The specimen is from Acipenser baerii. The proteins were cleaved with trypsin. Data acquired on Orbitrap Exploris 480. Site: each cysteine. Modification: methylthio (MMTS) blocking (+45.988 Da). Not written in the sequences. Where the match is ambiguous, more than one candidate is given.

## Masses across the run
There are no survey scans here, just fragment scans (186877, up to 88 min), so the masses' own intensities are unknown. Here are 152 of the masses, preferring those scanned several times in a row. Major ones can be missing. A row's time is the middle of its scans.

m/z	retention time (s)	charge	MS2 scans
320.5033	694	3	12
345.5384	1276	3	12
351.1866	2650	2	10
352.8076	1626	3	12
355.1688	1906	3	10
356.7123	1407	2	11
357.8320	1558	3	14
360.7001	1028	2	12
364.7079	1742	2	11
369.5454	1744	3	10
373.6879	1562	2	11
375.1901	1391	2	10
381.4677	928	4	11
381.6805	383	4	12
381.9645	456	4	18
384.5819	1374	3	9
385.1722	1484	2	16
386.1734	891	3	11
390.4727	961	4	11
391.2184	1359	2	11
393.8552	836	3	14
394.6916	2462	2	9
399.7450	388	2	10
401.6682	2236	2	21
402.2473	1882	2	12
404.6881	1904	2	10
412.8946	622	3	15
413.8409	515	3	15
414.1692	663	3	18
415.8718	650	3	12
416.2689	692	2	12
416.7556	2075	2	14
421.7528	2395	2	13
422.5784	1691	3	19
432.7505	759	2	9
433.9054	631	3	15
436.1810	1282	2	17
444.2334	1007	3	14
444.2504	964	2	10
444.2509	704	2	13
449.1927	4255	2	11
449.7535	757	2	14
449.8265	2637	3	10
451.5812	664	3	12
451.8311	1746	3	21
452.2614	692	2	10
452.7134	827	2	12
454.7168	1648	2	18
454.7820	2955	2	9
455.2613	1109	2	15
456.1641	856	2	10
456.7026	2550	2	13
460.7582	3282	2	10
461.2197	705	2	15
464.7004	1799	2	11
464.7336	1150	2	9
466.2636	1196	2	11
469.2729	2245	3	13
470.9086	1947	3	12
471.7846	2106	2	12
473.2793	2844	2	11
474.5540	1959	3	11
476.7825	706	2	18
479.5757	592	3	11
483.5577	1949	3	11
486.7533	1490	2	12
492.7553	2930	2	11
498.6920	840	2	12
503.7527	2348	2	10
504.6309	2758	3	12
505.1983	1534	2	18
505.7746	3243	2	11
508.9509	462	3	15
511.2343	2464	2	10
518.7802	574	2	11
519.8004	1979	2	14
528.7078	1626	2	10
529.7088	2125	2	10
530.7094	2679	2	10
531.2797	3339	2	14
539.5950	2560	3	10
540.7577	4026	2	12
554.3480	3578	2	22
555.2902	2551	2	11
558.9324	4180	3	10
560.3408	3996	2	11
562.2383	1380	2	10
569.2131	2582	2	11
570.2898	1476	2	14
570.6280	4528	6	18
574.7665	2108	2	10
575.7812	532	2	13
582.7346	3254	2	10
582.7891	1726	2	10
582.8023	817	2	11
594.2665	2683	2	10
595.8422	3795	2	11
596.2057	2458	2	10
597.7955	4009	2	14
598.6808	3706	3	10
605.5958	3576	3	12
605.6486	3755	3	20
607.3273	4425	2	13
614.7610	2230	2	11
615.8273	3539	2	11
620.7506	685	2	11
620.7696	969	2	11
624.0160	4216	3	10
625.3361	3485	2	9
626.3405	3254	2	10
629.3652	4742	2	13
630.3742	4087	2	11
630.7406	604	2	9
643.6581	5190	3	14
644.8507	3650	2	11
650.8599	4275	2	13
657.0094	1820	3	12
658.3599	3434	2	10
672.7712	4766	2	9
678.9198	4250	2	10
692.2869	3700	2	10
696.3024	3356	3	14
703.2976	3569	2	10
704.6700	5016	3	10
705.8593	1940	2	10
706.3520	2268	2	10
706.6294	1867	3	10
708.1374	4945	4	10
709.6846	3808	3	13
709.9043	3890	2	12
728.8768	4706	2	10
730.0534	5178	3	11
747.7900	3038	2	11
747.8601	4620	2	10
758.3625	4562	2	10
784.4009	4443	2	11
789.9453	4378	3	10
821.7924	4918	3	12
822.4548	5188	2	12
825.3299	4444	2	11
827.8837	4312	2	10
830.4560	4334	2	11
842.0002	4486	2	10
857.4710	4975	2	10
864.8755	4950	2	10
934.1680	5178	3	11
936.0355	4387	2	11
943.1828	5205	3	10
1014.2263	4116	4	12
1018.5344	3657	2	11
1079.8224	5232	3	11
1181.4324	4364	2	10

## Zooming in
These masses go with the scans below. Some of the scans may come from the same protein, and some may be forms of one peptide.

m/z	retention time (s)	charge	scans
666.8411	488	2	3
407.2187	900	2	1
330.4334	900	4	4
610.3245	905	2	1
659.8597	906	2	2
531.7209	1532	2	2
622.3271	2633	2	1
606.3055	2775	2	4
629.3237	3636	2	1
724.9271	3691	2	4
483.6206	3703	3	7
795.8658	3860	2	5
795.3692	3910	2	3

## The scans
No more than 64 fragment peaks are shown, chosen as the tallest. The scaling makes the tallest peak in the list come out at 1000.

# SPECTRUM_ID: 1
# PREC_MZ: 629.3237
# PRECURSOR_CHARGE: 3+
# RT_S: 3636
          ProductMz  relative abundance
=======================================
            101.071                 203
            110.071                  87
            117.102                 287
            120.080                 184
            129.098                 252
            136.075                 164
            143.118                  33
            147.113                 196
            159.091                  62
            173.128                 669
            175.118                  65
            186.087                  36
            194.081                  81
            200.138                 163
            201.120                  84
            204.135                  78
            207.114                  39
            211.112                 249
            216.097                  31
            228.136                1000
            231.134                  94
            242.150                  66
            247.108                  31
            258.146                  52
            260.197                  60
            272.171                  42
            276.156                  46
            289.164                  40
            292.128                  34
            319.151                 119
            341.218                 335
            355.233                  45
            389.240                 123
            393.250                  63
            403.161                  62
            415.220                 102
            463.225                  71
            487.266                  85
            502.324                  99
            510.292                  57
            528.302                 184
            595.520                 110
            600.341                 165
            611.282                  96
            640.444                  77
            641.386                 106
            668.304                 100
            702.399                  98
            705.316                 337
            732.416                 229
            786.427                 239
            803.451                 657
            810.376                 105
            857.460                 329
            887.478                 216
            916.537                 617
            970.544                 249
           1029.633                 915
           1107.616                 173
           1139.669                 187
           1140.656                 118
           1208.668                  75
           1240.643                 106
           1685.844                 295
Leading candidate: SIDSQFTHLAWINTPR
How sure: 99%
Ion assignments: imm Q = 101.071; imm H = 110.071; imm F = 120.080; imm W = 159.091; a2 = 173.128; y1 = 175.118; b2 = 201.120; y2 = 272.171; y4 = 487.266; y5 = 600.341; y6 = 786.427; y7 = 857.460; y8 = 970.544; y9 = 1107.616; y10 = 1208.668; y14 = 1685.844

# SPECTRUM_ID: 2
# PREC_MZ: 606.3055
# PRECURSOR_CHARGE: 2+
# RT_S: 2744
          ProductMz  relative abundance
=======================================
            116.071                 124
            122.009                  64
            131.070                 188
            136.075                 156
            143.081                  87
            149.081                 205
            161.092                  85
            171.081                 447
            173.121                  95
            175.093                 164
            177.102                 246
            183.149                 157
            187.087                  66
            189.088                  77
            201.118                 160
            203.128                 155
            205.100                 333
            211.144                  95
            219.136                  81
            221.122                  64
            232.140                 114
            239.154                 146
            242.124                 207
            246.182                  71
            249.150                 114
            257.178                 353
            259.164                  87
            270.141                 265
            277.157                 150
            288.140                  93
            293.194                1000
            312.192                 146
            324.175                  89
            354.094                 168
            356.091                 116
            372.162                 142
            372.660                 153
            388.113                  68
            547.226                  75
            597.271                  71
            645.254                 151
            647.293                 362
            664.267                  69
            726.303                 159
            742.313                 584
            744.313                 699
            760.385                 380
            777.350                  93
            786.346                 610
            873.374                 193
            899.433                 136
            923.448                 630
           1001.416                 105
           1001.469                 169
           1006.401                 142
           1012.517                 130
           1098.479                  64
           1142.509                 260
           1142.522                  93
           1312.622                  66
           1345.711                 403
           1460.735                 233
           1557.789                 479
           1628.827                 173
Leading candidate: SSIYITCHLK selected as M+1
How sure: 50%
Ion assignments: imm Y = 136.075; b3-H2O = 270.141; y5 = 647.293; y6 = 760.385; y7 = 923.448

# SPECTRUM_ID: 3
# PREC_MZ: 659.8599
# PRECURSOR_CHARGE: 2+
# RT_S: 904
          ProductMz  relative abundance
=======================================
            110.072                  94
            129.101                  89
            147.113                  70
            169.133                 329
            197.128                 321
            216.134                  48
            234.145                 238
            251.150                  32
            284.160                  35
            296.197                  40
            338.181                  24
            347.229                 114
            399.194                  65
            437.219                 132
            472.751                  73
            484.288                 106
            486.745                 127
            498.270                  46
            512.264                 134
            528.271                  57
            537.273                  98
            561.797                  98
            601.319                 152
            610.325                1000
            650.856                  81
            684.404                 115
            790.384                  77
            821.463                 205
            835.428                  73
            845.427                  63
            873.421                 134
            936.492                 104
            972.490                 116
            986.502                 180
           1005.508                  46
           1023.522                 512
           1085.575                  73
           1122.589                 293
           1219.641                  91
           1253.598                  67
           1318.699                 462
Leading candidate: VPVSDHSLHLSK
How sure: 99%
Ion assignments: imm H = 110.072; y1-H2O = 129.101; y1 = 147.113; a2 = 169.133; b2 = 197.128; y2-H2O = 216.134; y2 = 234.145; LH internal = 251.150; PVS internal = 284.160; b3 = 296.197; HSL internal = 338.181; y3 = 347.229; y4 = 484.288; b9 2+ = 486.745; y9 2+ = 512.264; y10 2+ = 561.797; y11-H2O 2+ = 601.319; y11 2+ = 610.325; parent-H2O 2+ = 650.856; y6 = 684.404; y7 = 821.463; b8 = 835.428; y8 = 936.492; b9 = 972.490; y9-H2O = 1005.508; y9 = 1023.522; b10 = 1085.575; y10 = 1122.589; y11 = 1219.641

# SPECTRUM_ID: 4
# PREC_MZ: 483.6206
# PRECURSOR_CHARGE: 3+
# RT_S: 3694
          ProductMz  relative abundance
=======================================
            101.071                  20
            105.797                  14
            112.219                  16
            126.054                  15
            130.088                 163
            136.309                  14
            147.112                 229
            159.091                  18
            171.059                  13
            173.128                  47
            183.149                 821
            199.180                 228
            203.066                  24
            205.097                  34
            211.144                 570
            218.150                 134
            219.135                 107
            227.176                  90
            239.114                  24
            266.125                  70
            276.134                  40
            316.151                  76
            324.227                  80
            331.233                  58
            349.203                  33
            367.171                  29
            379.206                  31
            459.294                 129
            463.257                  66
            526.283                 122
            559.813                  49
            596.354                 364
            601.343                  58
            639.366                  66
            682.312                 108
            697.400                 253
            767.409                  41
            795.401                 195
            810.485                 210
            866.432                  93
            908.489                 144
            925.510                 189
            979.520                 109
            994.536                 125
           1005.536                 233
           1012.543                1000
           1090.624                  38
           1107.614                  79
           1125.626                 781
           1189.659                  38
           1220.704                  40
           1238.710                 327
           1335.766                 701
Leading candidate: IPLLSDLTHQIAK
How sure: 99%
Ion assignments: imm Q = 101.071; y1-NH3 = 130.088; y1 = 147.112; a2 = 183.149; LL-CO internal = 199.180; SD internal = 203.066; b2 = 211.144; y2 = 218.150; LL internal = 227.176; TH internal = 239.114; HQ internal = 266.125; LSD internal = 316.151; b3 = 324.227; y3 = 331.233; y6 2+ = 349.203; THQ internal = 367.171; HQI internal = 379.206; y4 = 459.294; y8 2+ = 463.257; PLLSD internal = 526.283; b10 2+ = 559.813; y5 = 596.354; b6 = 639.366; y6 = 697.400; y7 = 810.485; y8-NH3 = 908.489; y8 = 925.510; y9-H2O = 994.536; y9 = 1012.543; y10-H2O = 1107.614; y10 = 1125.626; y11-H2O = 1220.704; y11 = 1238.710; y12 = 1335.766

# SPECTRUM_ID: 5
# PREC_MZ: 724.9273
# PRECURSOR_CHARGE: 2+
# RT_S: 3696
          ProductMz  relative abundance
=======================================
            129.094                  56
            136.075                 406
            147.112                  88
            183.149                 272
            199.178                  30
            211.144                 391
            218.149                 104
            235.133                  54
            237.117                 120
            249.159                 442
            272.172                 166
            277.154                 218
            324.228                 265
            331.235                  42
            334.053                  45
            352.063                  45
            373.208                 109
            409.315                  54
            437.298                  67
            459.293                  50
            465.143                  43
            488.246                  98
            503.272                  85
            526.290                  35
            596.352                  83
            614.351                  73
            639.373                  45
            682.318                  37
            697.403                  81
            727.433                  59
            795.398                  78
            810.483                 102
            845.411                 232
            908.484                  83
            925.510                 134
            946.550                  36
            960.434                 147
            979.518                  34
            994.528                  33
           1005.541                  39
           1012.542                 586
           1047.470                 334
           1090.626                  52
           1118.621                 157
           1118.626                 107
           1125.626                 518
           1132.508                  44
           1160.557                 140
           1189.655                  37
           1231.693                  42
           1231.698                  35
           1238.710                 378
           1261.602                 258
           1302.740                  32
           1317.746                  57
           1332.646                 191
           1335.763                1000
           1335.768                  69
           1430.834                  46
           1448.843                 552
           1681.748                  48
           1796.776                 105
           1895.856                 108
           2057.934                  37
The same neutral mass as scan 4, in a different charge state and at about the same time. Shared peaks include that scan's y5, y6, y7, y8, y9, y10, y11 and y12.
Leading candidate: IPLLSDLTHQIAK
How sure: 99%
Ion assignments: y1 = 147.112; a2 = 183.149; b2 = 211.144; y2 = 218.149; b3 = 324.228; y3 = 331.235; y4 = 459.293; PLLSD internal = 526.290; y5 = 596.352; b6 = 639.373; y6 = 697.403; y7 = 810.483; y8-NH3 = 908.484; y8 = 925.510; y9-H2O = 994.528; y9 = 1012.542; a10 = 1090.626; b10 = 1118.621; y10 = 1125.626; b11 = 1231.698; y11 = 1238.710; b12 = 1302.740; y12-H2O = 1317.746; y12 = 1335.763; parent = 1448.843

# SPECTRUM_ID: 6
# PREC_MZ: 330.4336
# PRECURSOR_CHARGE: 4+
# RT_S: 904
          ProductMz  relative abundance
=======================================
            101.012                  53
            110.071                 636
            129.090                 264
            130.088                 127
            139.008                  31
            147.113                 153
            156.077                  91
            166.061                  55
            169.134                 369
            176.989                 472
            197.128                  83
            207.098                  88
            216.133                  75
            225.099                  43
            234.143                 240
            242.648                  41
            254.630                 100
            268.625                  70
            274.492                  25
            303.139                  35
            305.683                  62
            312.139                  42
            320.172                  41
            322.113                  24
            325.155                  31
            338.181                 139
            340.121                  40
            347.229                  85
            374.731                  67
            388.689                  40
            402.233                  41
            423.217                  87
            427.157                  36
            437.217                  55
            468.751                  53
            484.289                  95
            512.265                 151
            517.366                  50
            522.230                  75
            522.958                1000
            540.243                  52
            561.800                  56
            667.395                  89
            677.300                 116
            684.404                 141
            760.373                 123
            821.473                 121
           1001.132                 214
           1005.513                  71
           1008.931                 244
The same neutral mass as scan 3, in a different charge state and at about the same time. Recurring here: that scan's b2, y1, y2, y3, y4, y6, y9 2+ and y10 2+.
Leading candidate: VPVSDHSLHLSK
How sure: 99%
Ion assignments: imm H = 110.071; y1-NH3 = 130.088; y1 = 147.113; a2 = 169.134; b2 = 197.128; y2-H2O = 216.133; y2 = 234.143; y4 2+ = 242.648; y7 3+ = 274.492; HSL-H2O internal = 320.172; HSL internal = 338.181; y3 = 347.229; y7-H2O 2+ = 402.233; SDHS internal = 427.157; y8 2+ = 468.751; y4 = 484.289; y9 2+ = 512.265; y10 2+ = 561.800; y6 = 684.404; y9-H2O = 1005.513

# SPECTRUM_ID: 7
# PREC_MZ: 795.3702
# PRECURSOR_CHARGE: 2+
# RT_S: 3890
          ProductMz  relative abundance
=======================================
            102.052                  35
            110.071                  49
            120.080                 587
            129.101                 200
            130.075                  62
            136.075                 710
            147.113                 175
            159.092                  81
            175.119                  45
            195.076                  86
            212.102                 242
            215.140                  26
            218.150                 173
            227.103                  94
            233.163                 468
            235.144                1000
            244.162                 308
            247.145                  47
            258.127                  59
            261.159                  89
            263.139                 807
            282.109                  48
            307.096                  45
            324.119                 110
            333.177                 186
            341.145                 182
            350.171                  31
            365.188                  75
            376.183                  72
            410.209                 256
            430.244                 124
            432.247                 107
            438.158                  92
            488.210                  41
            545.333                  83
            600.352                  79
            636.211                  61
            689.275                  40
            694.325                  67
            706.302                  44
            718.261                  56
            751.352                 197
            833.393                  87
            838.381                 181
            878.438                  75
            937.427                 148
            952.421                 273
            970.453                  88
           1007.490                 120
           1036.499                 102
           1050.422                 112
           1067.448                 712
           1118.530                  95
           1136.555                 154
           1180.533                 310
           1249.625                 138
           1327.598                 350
Leading candidate: YVFIDNSGCLVDAK
How sure: 99%
Ion assignments: imm F = 120.080; y1-H2O = 129.101; imm Y = 136.075; y1 = 147.113; y2 = 218.150; FI-CO internal = 233.163; a2 = 235.144; VF internal = 247.145; FI internal = 261.159; b2 = 263.139; y3 = 333.177; b3 = 410.209; y4 = 432.247; y5 = 545.333; y6 = 694.325; y7 = 751.352; y8 = 838.381; y9 = 952.421; y10-NH3 = 1050.422; y10 = 1067.448; y11 = 1180.533; y12 = 1327.598

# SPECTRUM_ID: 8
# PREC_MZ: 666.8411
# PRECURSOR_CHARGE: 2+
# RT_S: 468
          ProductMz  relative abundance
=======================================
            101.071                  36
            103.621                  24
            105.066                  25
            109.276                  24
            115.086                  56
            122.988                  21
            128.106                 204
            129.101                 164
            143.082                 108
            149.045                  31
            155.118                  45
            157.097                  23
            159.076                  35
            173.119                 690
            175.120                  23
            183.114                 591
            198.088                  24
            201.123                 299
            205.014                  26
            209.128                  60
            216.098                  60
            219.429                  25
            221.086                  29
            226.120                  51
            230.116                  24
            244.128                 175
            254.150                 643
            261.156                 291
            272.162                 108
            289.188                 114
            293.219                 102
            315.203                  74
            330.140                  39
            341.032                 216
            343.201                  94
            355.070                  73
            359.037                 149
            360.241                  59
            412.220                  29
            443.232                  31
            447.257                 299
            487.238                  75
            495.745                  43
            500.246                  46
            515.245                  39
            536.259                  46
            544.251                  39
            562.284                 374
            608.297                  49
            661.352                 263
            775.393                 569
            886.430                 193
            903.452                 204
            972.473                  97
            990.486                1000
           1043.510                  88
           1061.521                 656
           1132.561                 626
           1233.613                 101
Leading candidate: VTAASQNVDSVNK
How sure: 99%
Ion assignments: imm Q = 101.071; AA-CO internal = 115.086; y1-H2O = 129.101; AA internal = 143.082; AS internal = 159.076; b2-H2O = 183.114; SQ-H2O internal = 198.088; b2 = 201.123; SQ internal = 216.098; AAS internal = 230.116; y2-NH3 = 244.128; b3-H2O = 254.150; y2 = 261.156; b3 = 272.162; a4 = 315.203; SQN internal = 330.140; b4 = 343.201; b5-H2O = 412.220; y4 = 447.257; y9-NH3 2+ = 487.238; y9 2+ = 495.745; y5 = 562.284; y12-H2O 2+ = 608.297; y6 = 661.352; y7 = 775.393; b9 = 886.430; y8 = 903.452; y9-H2O = 972.473; y9 = 990.486; y10-H2O = 1043.510; y10 = 1061.521; y11 = 1132.561; y12 = 1233.613

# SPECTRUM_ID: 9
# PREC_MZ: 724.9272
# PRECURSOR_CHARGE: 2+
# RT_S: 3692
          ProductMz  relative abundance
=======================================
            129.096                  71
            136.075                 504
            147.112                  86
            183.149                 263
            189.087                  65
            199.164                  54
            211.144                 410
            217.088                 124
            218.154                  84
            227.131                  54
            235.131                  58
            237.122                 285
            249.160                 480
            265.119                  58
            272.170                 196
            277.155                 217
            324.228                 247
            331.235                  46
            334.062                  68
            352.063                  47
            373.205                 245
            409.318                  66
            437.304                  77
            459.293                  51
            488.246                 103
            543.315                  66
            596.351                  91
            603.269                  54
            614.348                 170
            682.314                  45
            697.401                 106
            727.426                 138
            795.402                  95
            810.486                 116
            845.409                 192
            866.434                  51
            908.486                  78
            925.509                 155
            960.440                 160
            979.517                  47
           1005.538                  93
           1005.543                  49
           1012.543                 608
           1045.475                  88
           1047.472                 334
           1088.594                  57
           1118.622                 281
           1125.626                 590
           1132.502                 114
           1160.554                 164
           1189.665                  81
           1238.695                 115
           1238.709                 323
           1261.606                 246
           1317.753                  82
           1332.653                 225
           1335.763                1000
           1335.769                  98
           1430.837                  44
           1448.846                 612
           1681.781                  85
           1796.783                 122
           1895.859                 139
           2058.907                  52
The same neutral mass as scan 4, in a different charge state and at about the same time. Shared peaks include scan 4's y5, y6, y7, y8, y9, y10, y11 and y12.
Leading candidate: IPLLSDLTHQIAK
How sure: 99%
Ion assignments: y1 = 147.112; a2 = 183.149; b2 = 211.144; b3 = 324.228; y3 = 331.235; y4 = 459.293; y5 = 596.351; y6 = 697.401; y7 = 810.486; y8-NH3 = 908.486; y8 = 925.509; y9 = 1012.543; b10 = 1118.622; y10 = 1125.626; y11 = 1238.709; y12-H2O = 1317.753; y12 = 1335.763; parent = 1448.846
Probable co-eluting peptide: LYVDSCIATLSDNKDSEPR, charge 3, m/z 724.67; its peaks: y2 = 272.170; b2 = 277.155; y4 = 488.246; y5 = 603.269; y7 = 845.409; y8 = 960.440; y9 = 1047.472; y10 = 1160.554; y11 = 1261.606; y16 = 1796.783; y17 = 1895.859; y18 = 2058.907

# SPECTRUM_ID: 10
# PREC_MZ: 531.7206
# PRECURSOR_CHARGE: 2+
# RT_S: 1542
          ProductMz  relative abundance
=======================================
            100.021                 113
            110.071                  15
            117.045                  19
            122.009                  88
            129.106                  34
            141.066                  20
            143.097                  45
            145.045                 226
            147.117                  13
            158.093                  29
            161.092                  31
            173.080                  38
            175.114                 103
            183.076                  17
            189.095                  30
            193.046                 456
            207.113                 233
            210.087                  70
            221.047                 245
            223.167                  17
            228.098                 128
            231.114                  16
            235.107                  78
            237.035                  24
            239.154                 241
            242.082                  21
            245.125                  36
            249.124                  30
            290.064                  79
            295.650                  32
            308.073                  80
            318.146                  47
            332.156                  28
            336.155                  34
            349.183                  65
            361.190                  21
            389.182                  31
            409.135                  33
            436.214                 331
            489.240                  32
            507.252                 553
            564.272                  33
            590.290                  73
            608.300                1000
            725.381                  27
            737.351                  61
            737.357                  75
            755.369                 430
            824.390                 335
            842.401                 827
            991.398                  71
Leading candidate: ACSFTASSSR
How sure: 99%
Ion assignments: y1-NH3 = 158.093; a2 = 193.046; SF-CO internal = 207.113; FT-H2O internal = 231.114; SF internal = 235.107; CS internal = 237.035; y2-NH3 = 245.125; FT internal = 249.124; b3-H2O = 290.064; y6-H2O 2+ = 295.650; b3 = 308.073; SFT-H2O internal = 318.146; y3-NH3 = 332.156; SFT internal = 336.155; y3 = 349.183; y4 = 436.214; y5-H2O = 489.240; y5 = 507.252; y6-H2O = 590.290; y6 = 608.300; y7-H2O = 737.357; y7 = 755.369; y8-H2O = 824.390; y8 = 842.401; y9 = 991.398

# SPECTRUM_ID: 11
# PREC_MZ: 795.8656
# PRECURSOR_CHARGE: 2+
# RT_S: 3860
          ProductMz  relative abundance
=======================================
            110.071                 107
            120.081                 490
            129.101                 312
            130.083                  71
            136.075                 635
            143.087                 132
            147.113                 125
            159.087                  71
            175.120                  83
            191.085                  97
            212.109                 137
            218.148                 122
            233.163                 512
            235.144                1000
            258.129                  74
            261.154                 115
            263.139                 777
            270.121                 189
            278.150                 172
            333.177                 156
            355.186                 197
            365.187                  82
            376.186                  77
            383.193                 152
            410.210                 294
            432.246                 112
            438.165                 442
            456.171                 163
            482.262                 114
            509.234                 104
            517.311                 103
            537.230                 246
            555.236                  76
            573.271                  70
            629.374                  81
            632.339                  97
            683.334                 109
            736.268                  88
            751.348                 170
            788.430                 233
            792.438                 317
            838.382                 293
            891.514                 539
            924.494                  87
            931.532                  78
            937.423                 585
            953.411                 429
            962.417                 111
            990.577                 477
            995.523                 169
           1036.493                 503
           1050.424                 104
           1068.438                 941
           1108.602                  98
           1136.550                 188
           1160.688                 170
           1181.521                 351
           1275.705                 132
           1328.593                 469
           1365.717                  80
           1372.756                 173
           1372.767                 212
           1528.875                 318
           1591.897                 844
Compared with scan 7, this peptide measures about 0.99 Da heavier. Recurring here: scan 7's b2, b3, y1, y2, y3, y4, y7 and y8. Moved by the same mass: that scan's y9 to 953.411, y10 to 1068.438, y11 to 1181.521, y12 to 1328.593.
Leading candidate: YVFIDN(+0.98)SGCLVDAK
How sure: 99%
Ion assignments: imm F = 120.081; imm Y = 136.075; y1 = 147.113; y2 = 218.148; a2 = 235.144; b2 = 263.139; y3 = 333.177; FID internal = 376.186; b3 = 410.210; y4 = 432.246; y7 = 751.348; y8 = 838.382; y9 = 953.411; y10-H2O = 1050.424; y10 = 1068.438; y11 = 1181.521; y12 = 1328.593

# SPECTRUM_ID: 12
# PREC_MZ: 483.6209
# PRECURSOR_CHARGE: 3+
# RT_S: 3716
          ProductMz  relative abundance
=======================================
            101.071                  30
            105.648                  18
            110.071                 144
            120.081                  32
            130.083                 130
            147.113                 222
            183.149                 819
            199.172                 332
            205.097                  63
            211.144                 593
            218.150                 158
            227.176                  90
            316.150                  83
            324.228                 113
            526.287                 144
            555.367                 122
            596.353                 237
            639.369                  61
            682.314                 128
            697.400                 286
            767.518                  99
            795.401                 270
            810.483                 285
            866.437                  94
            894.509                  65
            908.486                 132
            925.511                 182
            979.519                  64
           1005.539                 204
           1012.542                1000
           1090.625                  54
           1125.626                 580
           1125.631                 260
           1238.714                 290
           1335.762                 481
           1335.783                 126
Same neutral mass as scan 5, at another charge and at about the same time. Shared peaks include that scan's y5, y6, y7, y8, y9, y10, y11 and y12.
Leading candidate: IPLLSDLTHQIAK
How sure: 99%
Ion assignments: imm Q = 101.071; imm H = 110.071; y1 = 147.113; a2 = 183.149; b2 = 211.144; y2 = 218.150; LL internal = 227.176; LSD internal = 316.150; b3 = 324.228; PLLSD internal = 526.287; y5 = 596.353; b6 = 639.369; y6 = 697.400; y7 = 810.483; y8-NH3 = 908.486; y8 = 925.511; y9 = 1012.542; y10 = 1125.626; y11 = 1238.714; y12 = 1335.762

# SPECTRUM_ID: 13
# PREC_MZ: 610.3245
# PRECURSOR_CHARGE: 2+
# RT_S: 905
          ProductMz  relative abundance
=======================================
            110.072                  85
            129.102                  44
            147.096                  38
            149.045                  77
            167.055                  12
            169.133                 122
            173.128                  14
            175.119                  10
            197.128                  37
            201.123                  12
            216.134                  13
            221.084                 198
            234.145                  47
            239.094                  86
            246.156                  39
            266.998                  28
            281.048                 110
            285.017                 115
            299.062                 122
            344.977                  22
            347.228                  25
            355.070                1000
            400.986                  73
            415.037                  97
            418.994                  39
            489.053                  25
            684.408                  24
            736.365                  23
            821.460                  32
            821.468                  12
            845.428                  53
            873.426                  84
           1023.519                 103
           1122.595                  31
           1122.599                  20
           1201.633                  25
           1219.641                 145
Relative to scan 3, the neutral mass is about 99.07 Da lighter. Shared peaks include scan 3's y2, y3, y6, y7, y9 and y10. Shifted by that mass: that scan's b3 to 197.128 (b2 here), b8 to 736.365 (b7 here), b9 to 873.426 (b8 here).
Leading candidate: PVSDHSLHLSK
How sure: 99%
Ion assignments: imm H = 110.072; y1-H2O = 129.102; a2 = 169.133; b2 = 197.128; y2-H2O = 216.134; y2 = 234.145; y3 = 347.228; y6 = 684.408; b7 = 736.365; y7 = 821.460; a8 = 845.428; b8 = 873.426; y9 = 1023.519; y10 = 1122.595; parent = 1219.641

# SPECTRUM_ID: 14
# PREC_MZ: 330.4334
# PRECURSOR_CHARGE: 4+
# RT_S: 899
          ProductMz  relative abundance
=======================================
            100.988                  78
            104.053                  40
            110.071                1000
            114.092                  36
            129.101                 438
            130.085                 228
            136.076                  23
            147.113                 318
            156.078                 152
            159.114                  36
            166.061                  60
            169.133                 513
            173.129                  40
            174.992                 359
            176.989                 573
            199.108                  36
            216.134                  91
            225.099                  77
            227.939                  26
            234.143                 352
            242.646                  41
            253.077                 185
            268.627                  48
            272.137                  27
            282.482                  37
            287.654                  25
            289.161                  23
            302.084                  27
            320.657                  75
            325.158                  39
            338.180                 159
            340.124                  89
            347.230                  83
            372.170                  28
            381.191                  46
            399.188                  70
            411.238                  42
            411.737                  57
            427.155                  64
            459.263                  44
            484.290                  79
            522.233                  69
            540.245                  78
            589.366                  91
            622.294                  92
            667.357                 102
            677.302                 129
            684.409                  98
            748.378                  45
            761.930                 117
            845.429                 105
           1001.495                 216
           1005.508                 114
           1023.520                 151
The same neutral mass as scan 3, in a different charge state and at about the same time. The peaks in common include that scan's y1, y2, y3, y4, y6 and y9.
Leading candidate: VPVSDHSLHLSK
How sure: 99%
Ion assignments: imm H = 110.071; y1-H2O = 129.101; y1-NH3 = 130.085; y1 = 147.113; a2 = 169.133; y2-H2O = 216.134; HS internal = 225.099; y2 = 234.143; y4 2+ = 242.646; HSL internal = 338.180; SDH internal = 340.124; y3 = 347.230; PVSD internal = 399.188; y7 2+ = 411.238; SDHS internal = 427.155; y4 = 484.290; y6 = 684.409; y9-H2O = 1005.508; y9 = 1023.520

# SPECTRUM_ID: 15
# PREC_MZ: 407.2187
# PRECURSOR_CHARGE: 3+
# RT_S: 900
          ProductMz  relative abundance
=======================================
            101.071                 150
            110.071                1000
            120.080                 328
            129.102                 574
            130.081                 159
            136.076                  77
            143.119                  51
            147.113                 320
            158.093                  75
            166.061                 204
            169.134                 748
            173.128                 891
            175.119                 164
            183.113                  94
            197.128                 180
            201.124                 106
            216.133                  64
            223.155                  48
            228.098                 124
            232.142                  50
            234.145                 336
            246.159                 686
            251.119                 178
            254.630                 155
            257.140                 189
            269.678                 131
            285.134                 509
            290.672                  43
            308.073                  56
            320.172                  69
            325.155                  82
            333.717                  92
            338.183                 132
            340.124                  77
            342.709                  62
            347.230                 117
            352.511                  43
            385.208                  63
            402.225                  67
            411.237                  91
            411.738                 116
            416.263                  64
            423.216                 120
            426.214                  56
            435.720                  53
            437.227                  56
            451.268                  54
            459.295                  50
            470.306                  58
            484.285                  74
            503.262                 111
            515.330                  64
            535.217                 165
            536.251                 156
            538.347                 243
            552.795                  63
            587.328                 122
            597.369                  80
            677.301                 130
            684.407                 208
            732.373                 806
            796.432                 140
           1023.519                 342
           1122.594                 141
The same neutral mass as scan 13, at another charge and at about the same time. Recurring here: scan 13's b2, y2, y3, y6, y9 and y10.
Leading candidate: PVSDHSLHLSK
How sure: 99%
Ion assignments: imm H = 110.071; y1-H2O = 129.102; y1 = 147.113; a2 = 169.134; b2 = 197.128; y2-H2O = 216.133; y2 = 234.145; y5-NH3 2+ = 290.672; HSL-H2O internal = 320.172; HSL internal = 338.183; SDH internal = 340.124; y6 2+ = 342.709; y3 = 347.230; y7-H2O 2+ = 402.225; y7 2+ = 411.237; SLHL internal = 451.268; y4 = 484.285; y9-H2O 2+ = 503.262; b5 = 536.251; y10-H2O 2+ = 552.795; y5 = 597.369; y6 = 684.407; y9 = 1023.519; y10 = 1122.594

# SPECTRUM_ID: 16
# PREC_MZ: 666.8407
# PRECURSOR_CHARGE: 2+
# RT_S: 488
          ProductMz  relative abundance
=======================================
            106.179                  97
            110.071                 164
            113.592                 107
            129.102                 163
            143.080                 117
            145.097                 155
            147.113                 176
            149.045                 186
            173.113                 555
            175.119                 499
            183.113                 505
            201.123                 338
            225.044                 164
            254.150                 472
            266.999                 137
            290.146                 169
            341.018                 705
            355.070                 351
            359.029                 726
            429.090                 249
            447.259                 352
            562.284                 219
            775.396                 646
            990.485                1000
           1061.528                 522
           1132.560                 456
The same precursor as scan 8 and at about the same time. Shared peaks include that scan's b2, y4, y5, y7, y9, y10 and y11.
Leading candidate: VTAASQNVDSVNK
How sure: 99%
Ion assignments: y1-H2O = 129.102; AA internal = 143.080; y1 = 147.113; b2-H2O = 183.113; b2 = 201.123; b3-H2O = 254.150; y4 = 447.259; y5 = 562.284; y7 = 775.396; y9 = 990.485; y10 = 1061.528; y11 = 1132.560

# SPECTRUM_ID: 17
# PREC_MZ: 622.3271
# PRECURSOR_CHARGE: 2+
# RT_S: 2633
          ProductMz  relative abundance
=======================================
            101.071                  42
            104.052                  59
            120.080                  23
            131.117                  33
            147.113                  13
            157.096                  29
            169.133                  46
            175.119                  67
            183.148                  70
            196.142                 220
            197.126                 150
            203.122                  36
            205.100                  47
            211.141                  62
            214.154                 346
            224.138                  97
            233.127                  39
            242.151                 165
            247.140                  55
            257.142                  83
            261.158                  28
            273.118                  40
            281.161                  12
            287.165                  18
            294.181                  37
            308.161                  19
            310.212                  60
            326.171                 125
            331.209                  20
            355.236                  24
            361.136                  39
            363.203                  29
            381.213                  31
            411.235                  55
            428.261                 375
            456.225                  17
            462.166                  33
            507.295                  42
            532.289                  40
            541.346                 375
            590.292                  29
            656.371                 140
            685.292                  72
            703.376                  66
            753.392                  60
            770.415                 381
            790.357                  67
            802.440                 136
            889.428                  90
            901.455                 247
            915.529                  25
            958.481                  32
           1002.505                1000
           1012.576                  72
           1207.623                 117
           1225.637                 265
Leading candidate: QITMNDLPVGR
How sure: 99%
Ion assignments: a1 = 101.071; imm M = 104.052; VG internal = 157.096; PV-CO internal = 169.133; y1 = 175.119; PV internal = 197.126; a2 = 214.154; b2-H2O = 224.138; b2 = 242.151; LPV internal = 310.212; b3-NH3 = 326.171; y3 = 331.209; y4-NH3 = 411.235; y4 = 428.261; b4-H2O = 456.225; TMND internal = 462.166; y5 = 541.346; y6 = 656.371; b6-H2O = 685.292; y7-NH3 = 753.392; y7 = 770.415; y8 = 901.455; y9 = 1002.505

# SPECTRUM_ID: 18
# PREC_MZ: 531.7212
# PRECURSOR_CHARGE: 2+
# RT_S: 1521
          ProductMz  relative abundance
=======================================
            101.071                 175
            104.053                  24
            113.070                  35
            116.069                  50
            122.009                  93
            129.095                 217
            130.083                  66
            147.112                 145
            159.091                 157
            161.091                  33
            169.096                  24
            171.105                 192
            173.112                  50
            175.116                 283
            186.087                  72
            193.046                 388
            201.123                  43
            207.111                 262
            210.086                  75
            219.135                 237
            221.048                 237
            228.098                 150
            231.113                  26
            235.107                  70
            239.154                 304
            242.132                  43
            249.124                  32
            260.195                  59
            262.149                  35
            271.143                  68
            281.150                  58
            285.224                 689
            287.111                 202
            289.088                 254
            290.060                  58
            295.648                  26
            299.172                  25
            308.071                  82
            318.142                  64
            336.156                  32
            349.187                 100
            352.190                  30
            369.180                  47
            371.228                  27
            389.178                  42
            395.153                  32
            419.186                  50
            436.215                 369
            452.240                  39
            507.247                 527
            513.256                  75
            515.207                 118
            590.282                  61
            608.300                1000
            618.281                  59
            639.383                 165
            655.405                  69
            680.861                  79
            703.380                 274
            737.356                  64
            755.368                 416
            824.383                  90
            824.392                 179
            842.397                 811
The same precursor as scan 10 and at about the same time. Recurring here: scan 10's b3, y3, y4, y5, y6, y7 and y8.
Leading candidate: ACSFTASSSR
How sure: 99%
Ion assignments: y1 = 175.116; a2 = 193.046; SF-CO internal = 207.111; FT-H2O internal = 231.113; SF internal = 235.107; FT internal = 249.124; y2 = 262.149; b3-H2O = 290.060; y6-H2O 2+ = 295.648; b3 = 308.071; SFT-H2O internal = 318.142; SFT internal = 336.156; y3 = 349.187; y7-H2O 2+ = 369.180; y4-NH3 = 419.186; y4 = 436.215; y5 = 507.247; y6-H2O = 590.282; y6 = 608.300; y7-H2O = 737.356; y7 = 755.368; y8-H2O = 824.392; y8 = 842.397

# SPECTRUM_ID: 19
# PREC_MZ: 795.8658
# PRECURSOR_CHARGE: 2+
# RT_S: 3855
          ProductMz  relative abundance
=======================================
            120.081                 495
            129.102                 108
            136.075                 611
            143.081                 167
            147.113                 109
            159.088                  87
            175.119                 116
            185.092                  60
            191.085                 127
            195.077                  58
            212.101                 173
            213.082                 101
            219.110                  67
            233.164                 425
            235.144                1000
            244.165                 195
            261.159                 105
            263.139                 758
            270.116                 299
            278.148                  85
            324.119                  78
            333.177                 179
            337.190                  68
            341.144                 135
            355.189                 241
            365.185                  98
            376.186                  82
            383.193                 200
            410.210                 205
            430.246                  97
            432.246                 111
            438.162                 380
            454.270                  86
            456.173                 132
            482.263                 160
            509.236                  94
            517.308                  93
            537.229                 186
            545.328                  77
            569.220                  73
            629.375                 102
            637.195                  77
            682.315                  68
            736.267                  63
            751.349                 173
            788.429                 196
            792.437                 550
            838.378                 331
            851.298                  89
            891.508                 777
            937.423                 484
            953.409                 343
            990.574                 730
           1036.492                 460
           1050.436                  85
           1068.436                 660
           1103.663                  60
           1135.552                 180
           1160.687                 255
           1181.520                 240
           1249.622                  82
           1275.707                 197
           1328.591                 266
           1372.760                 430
The same precursor as scan 11 and at about the same time. Recurring here: scan 11's y3, y4, y7, y8, y9, y10, y11 and y12.
Leading candidate: YVFIDN(+0.98)SGCLVDAK
How sure: 99%
Ion assignments: imm F = 120.081; y1-H2O = 129.102; imm Y = 136.075; y1 = 147.113; a2 = 235.144; b2 = 263.139; y3 = 333.177; FID internal = 376.186; b3 = 410.210; y4 = 432.246; y5 = 545.328; y7 = 751.349; y8 = 838.378; y9 = 953.409; y10 = 1068.436; y11 = 1181.520; y12 = 1328.591

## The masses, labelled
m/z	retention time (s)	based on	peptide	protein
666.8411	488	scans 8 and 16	VTAASQNVDSVNK	Zona pellucida sperm-binding protein 3 (A0A444USH2)
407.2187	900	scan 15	PVSDHSLHLSK	Prdx4
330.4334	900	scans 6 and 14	VPVSDHSLHLSK	Prdx4
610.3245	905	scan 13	PVSDHSLHLSK	Prdx4
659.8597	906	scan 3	VPVSDHSLHLSK	Prdx4
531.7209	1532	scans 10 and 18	ACSFTASSSR	Zona pellucida sperm-binding protein 3 (A0A444USH2)
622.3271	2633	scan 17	QITMNDLPVGR	Prdx4
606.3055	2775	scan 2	SSIYITCHLK selected as M+1 (only a guess)	Zona pellucida sperm-binding protein 3 (A0A444USH2), if the peptide is right
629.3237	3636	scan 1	SIDSQFTHLAWINTPR	Prdx4
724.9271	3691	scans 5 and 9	IPLLSDLTHQIAK	Prdx4
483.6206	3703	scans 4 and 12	IPLLSDLTHQIAK	Prdx4
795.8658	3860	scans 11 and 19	YVFIDN(+0.98)SGCLVDAK	Zona pellucida sperm-binding protein 3 (A0A444USH2)
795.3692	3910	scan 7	YVFIDNSGCLVDAK	Zona pellucida sperm-binding protein 3 (A0A444USH2)

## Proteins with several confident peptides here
- Scans 1, 3, 4, 5, 6, 9, 12, 13, 14, 15 and 17: 5 peptides of thioredoxin-dependent peroxiredoxin (Prdx4, A0AAD8DHI8, Acipenser oxyrinchus). These scans cover residues 60-71, 142-157, 167-179 and 206-216 of its 264 residues.
- Scans 7, 8, 10, 11, 16, 18 and 19: 3 peptides of Zona pellucida sperm-binding protein 3 (EOD39_21522, A0A444USH2, Acipenser ruthenus). These scans cover residues 255-268 and 311-333 of its 407 residues. Scan 2 may belong here too.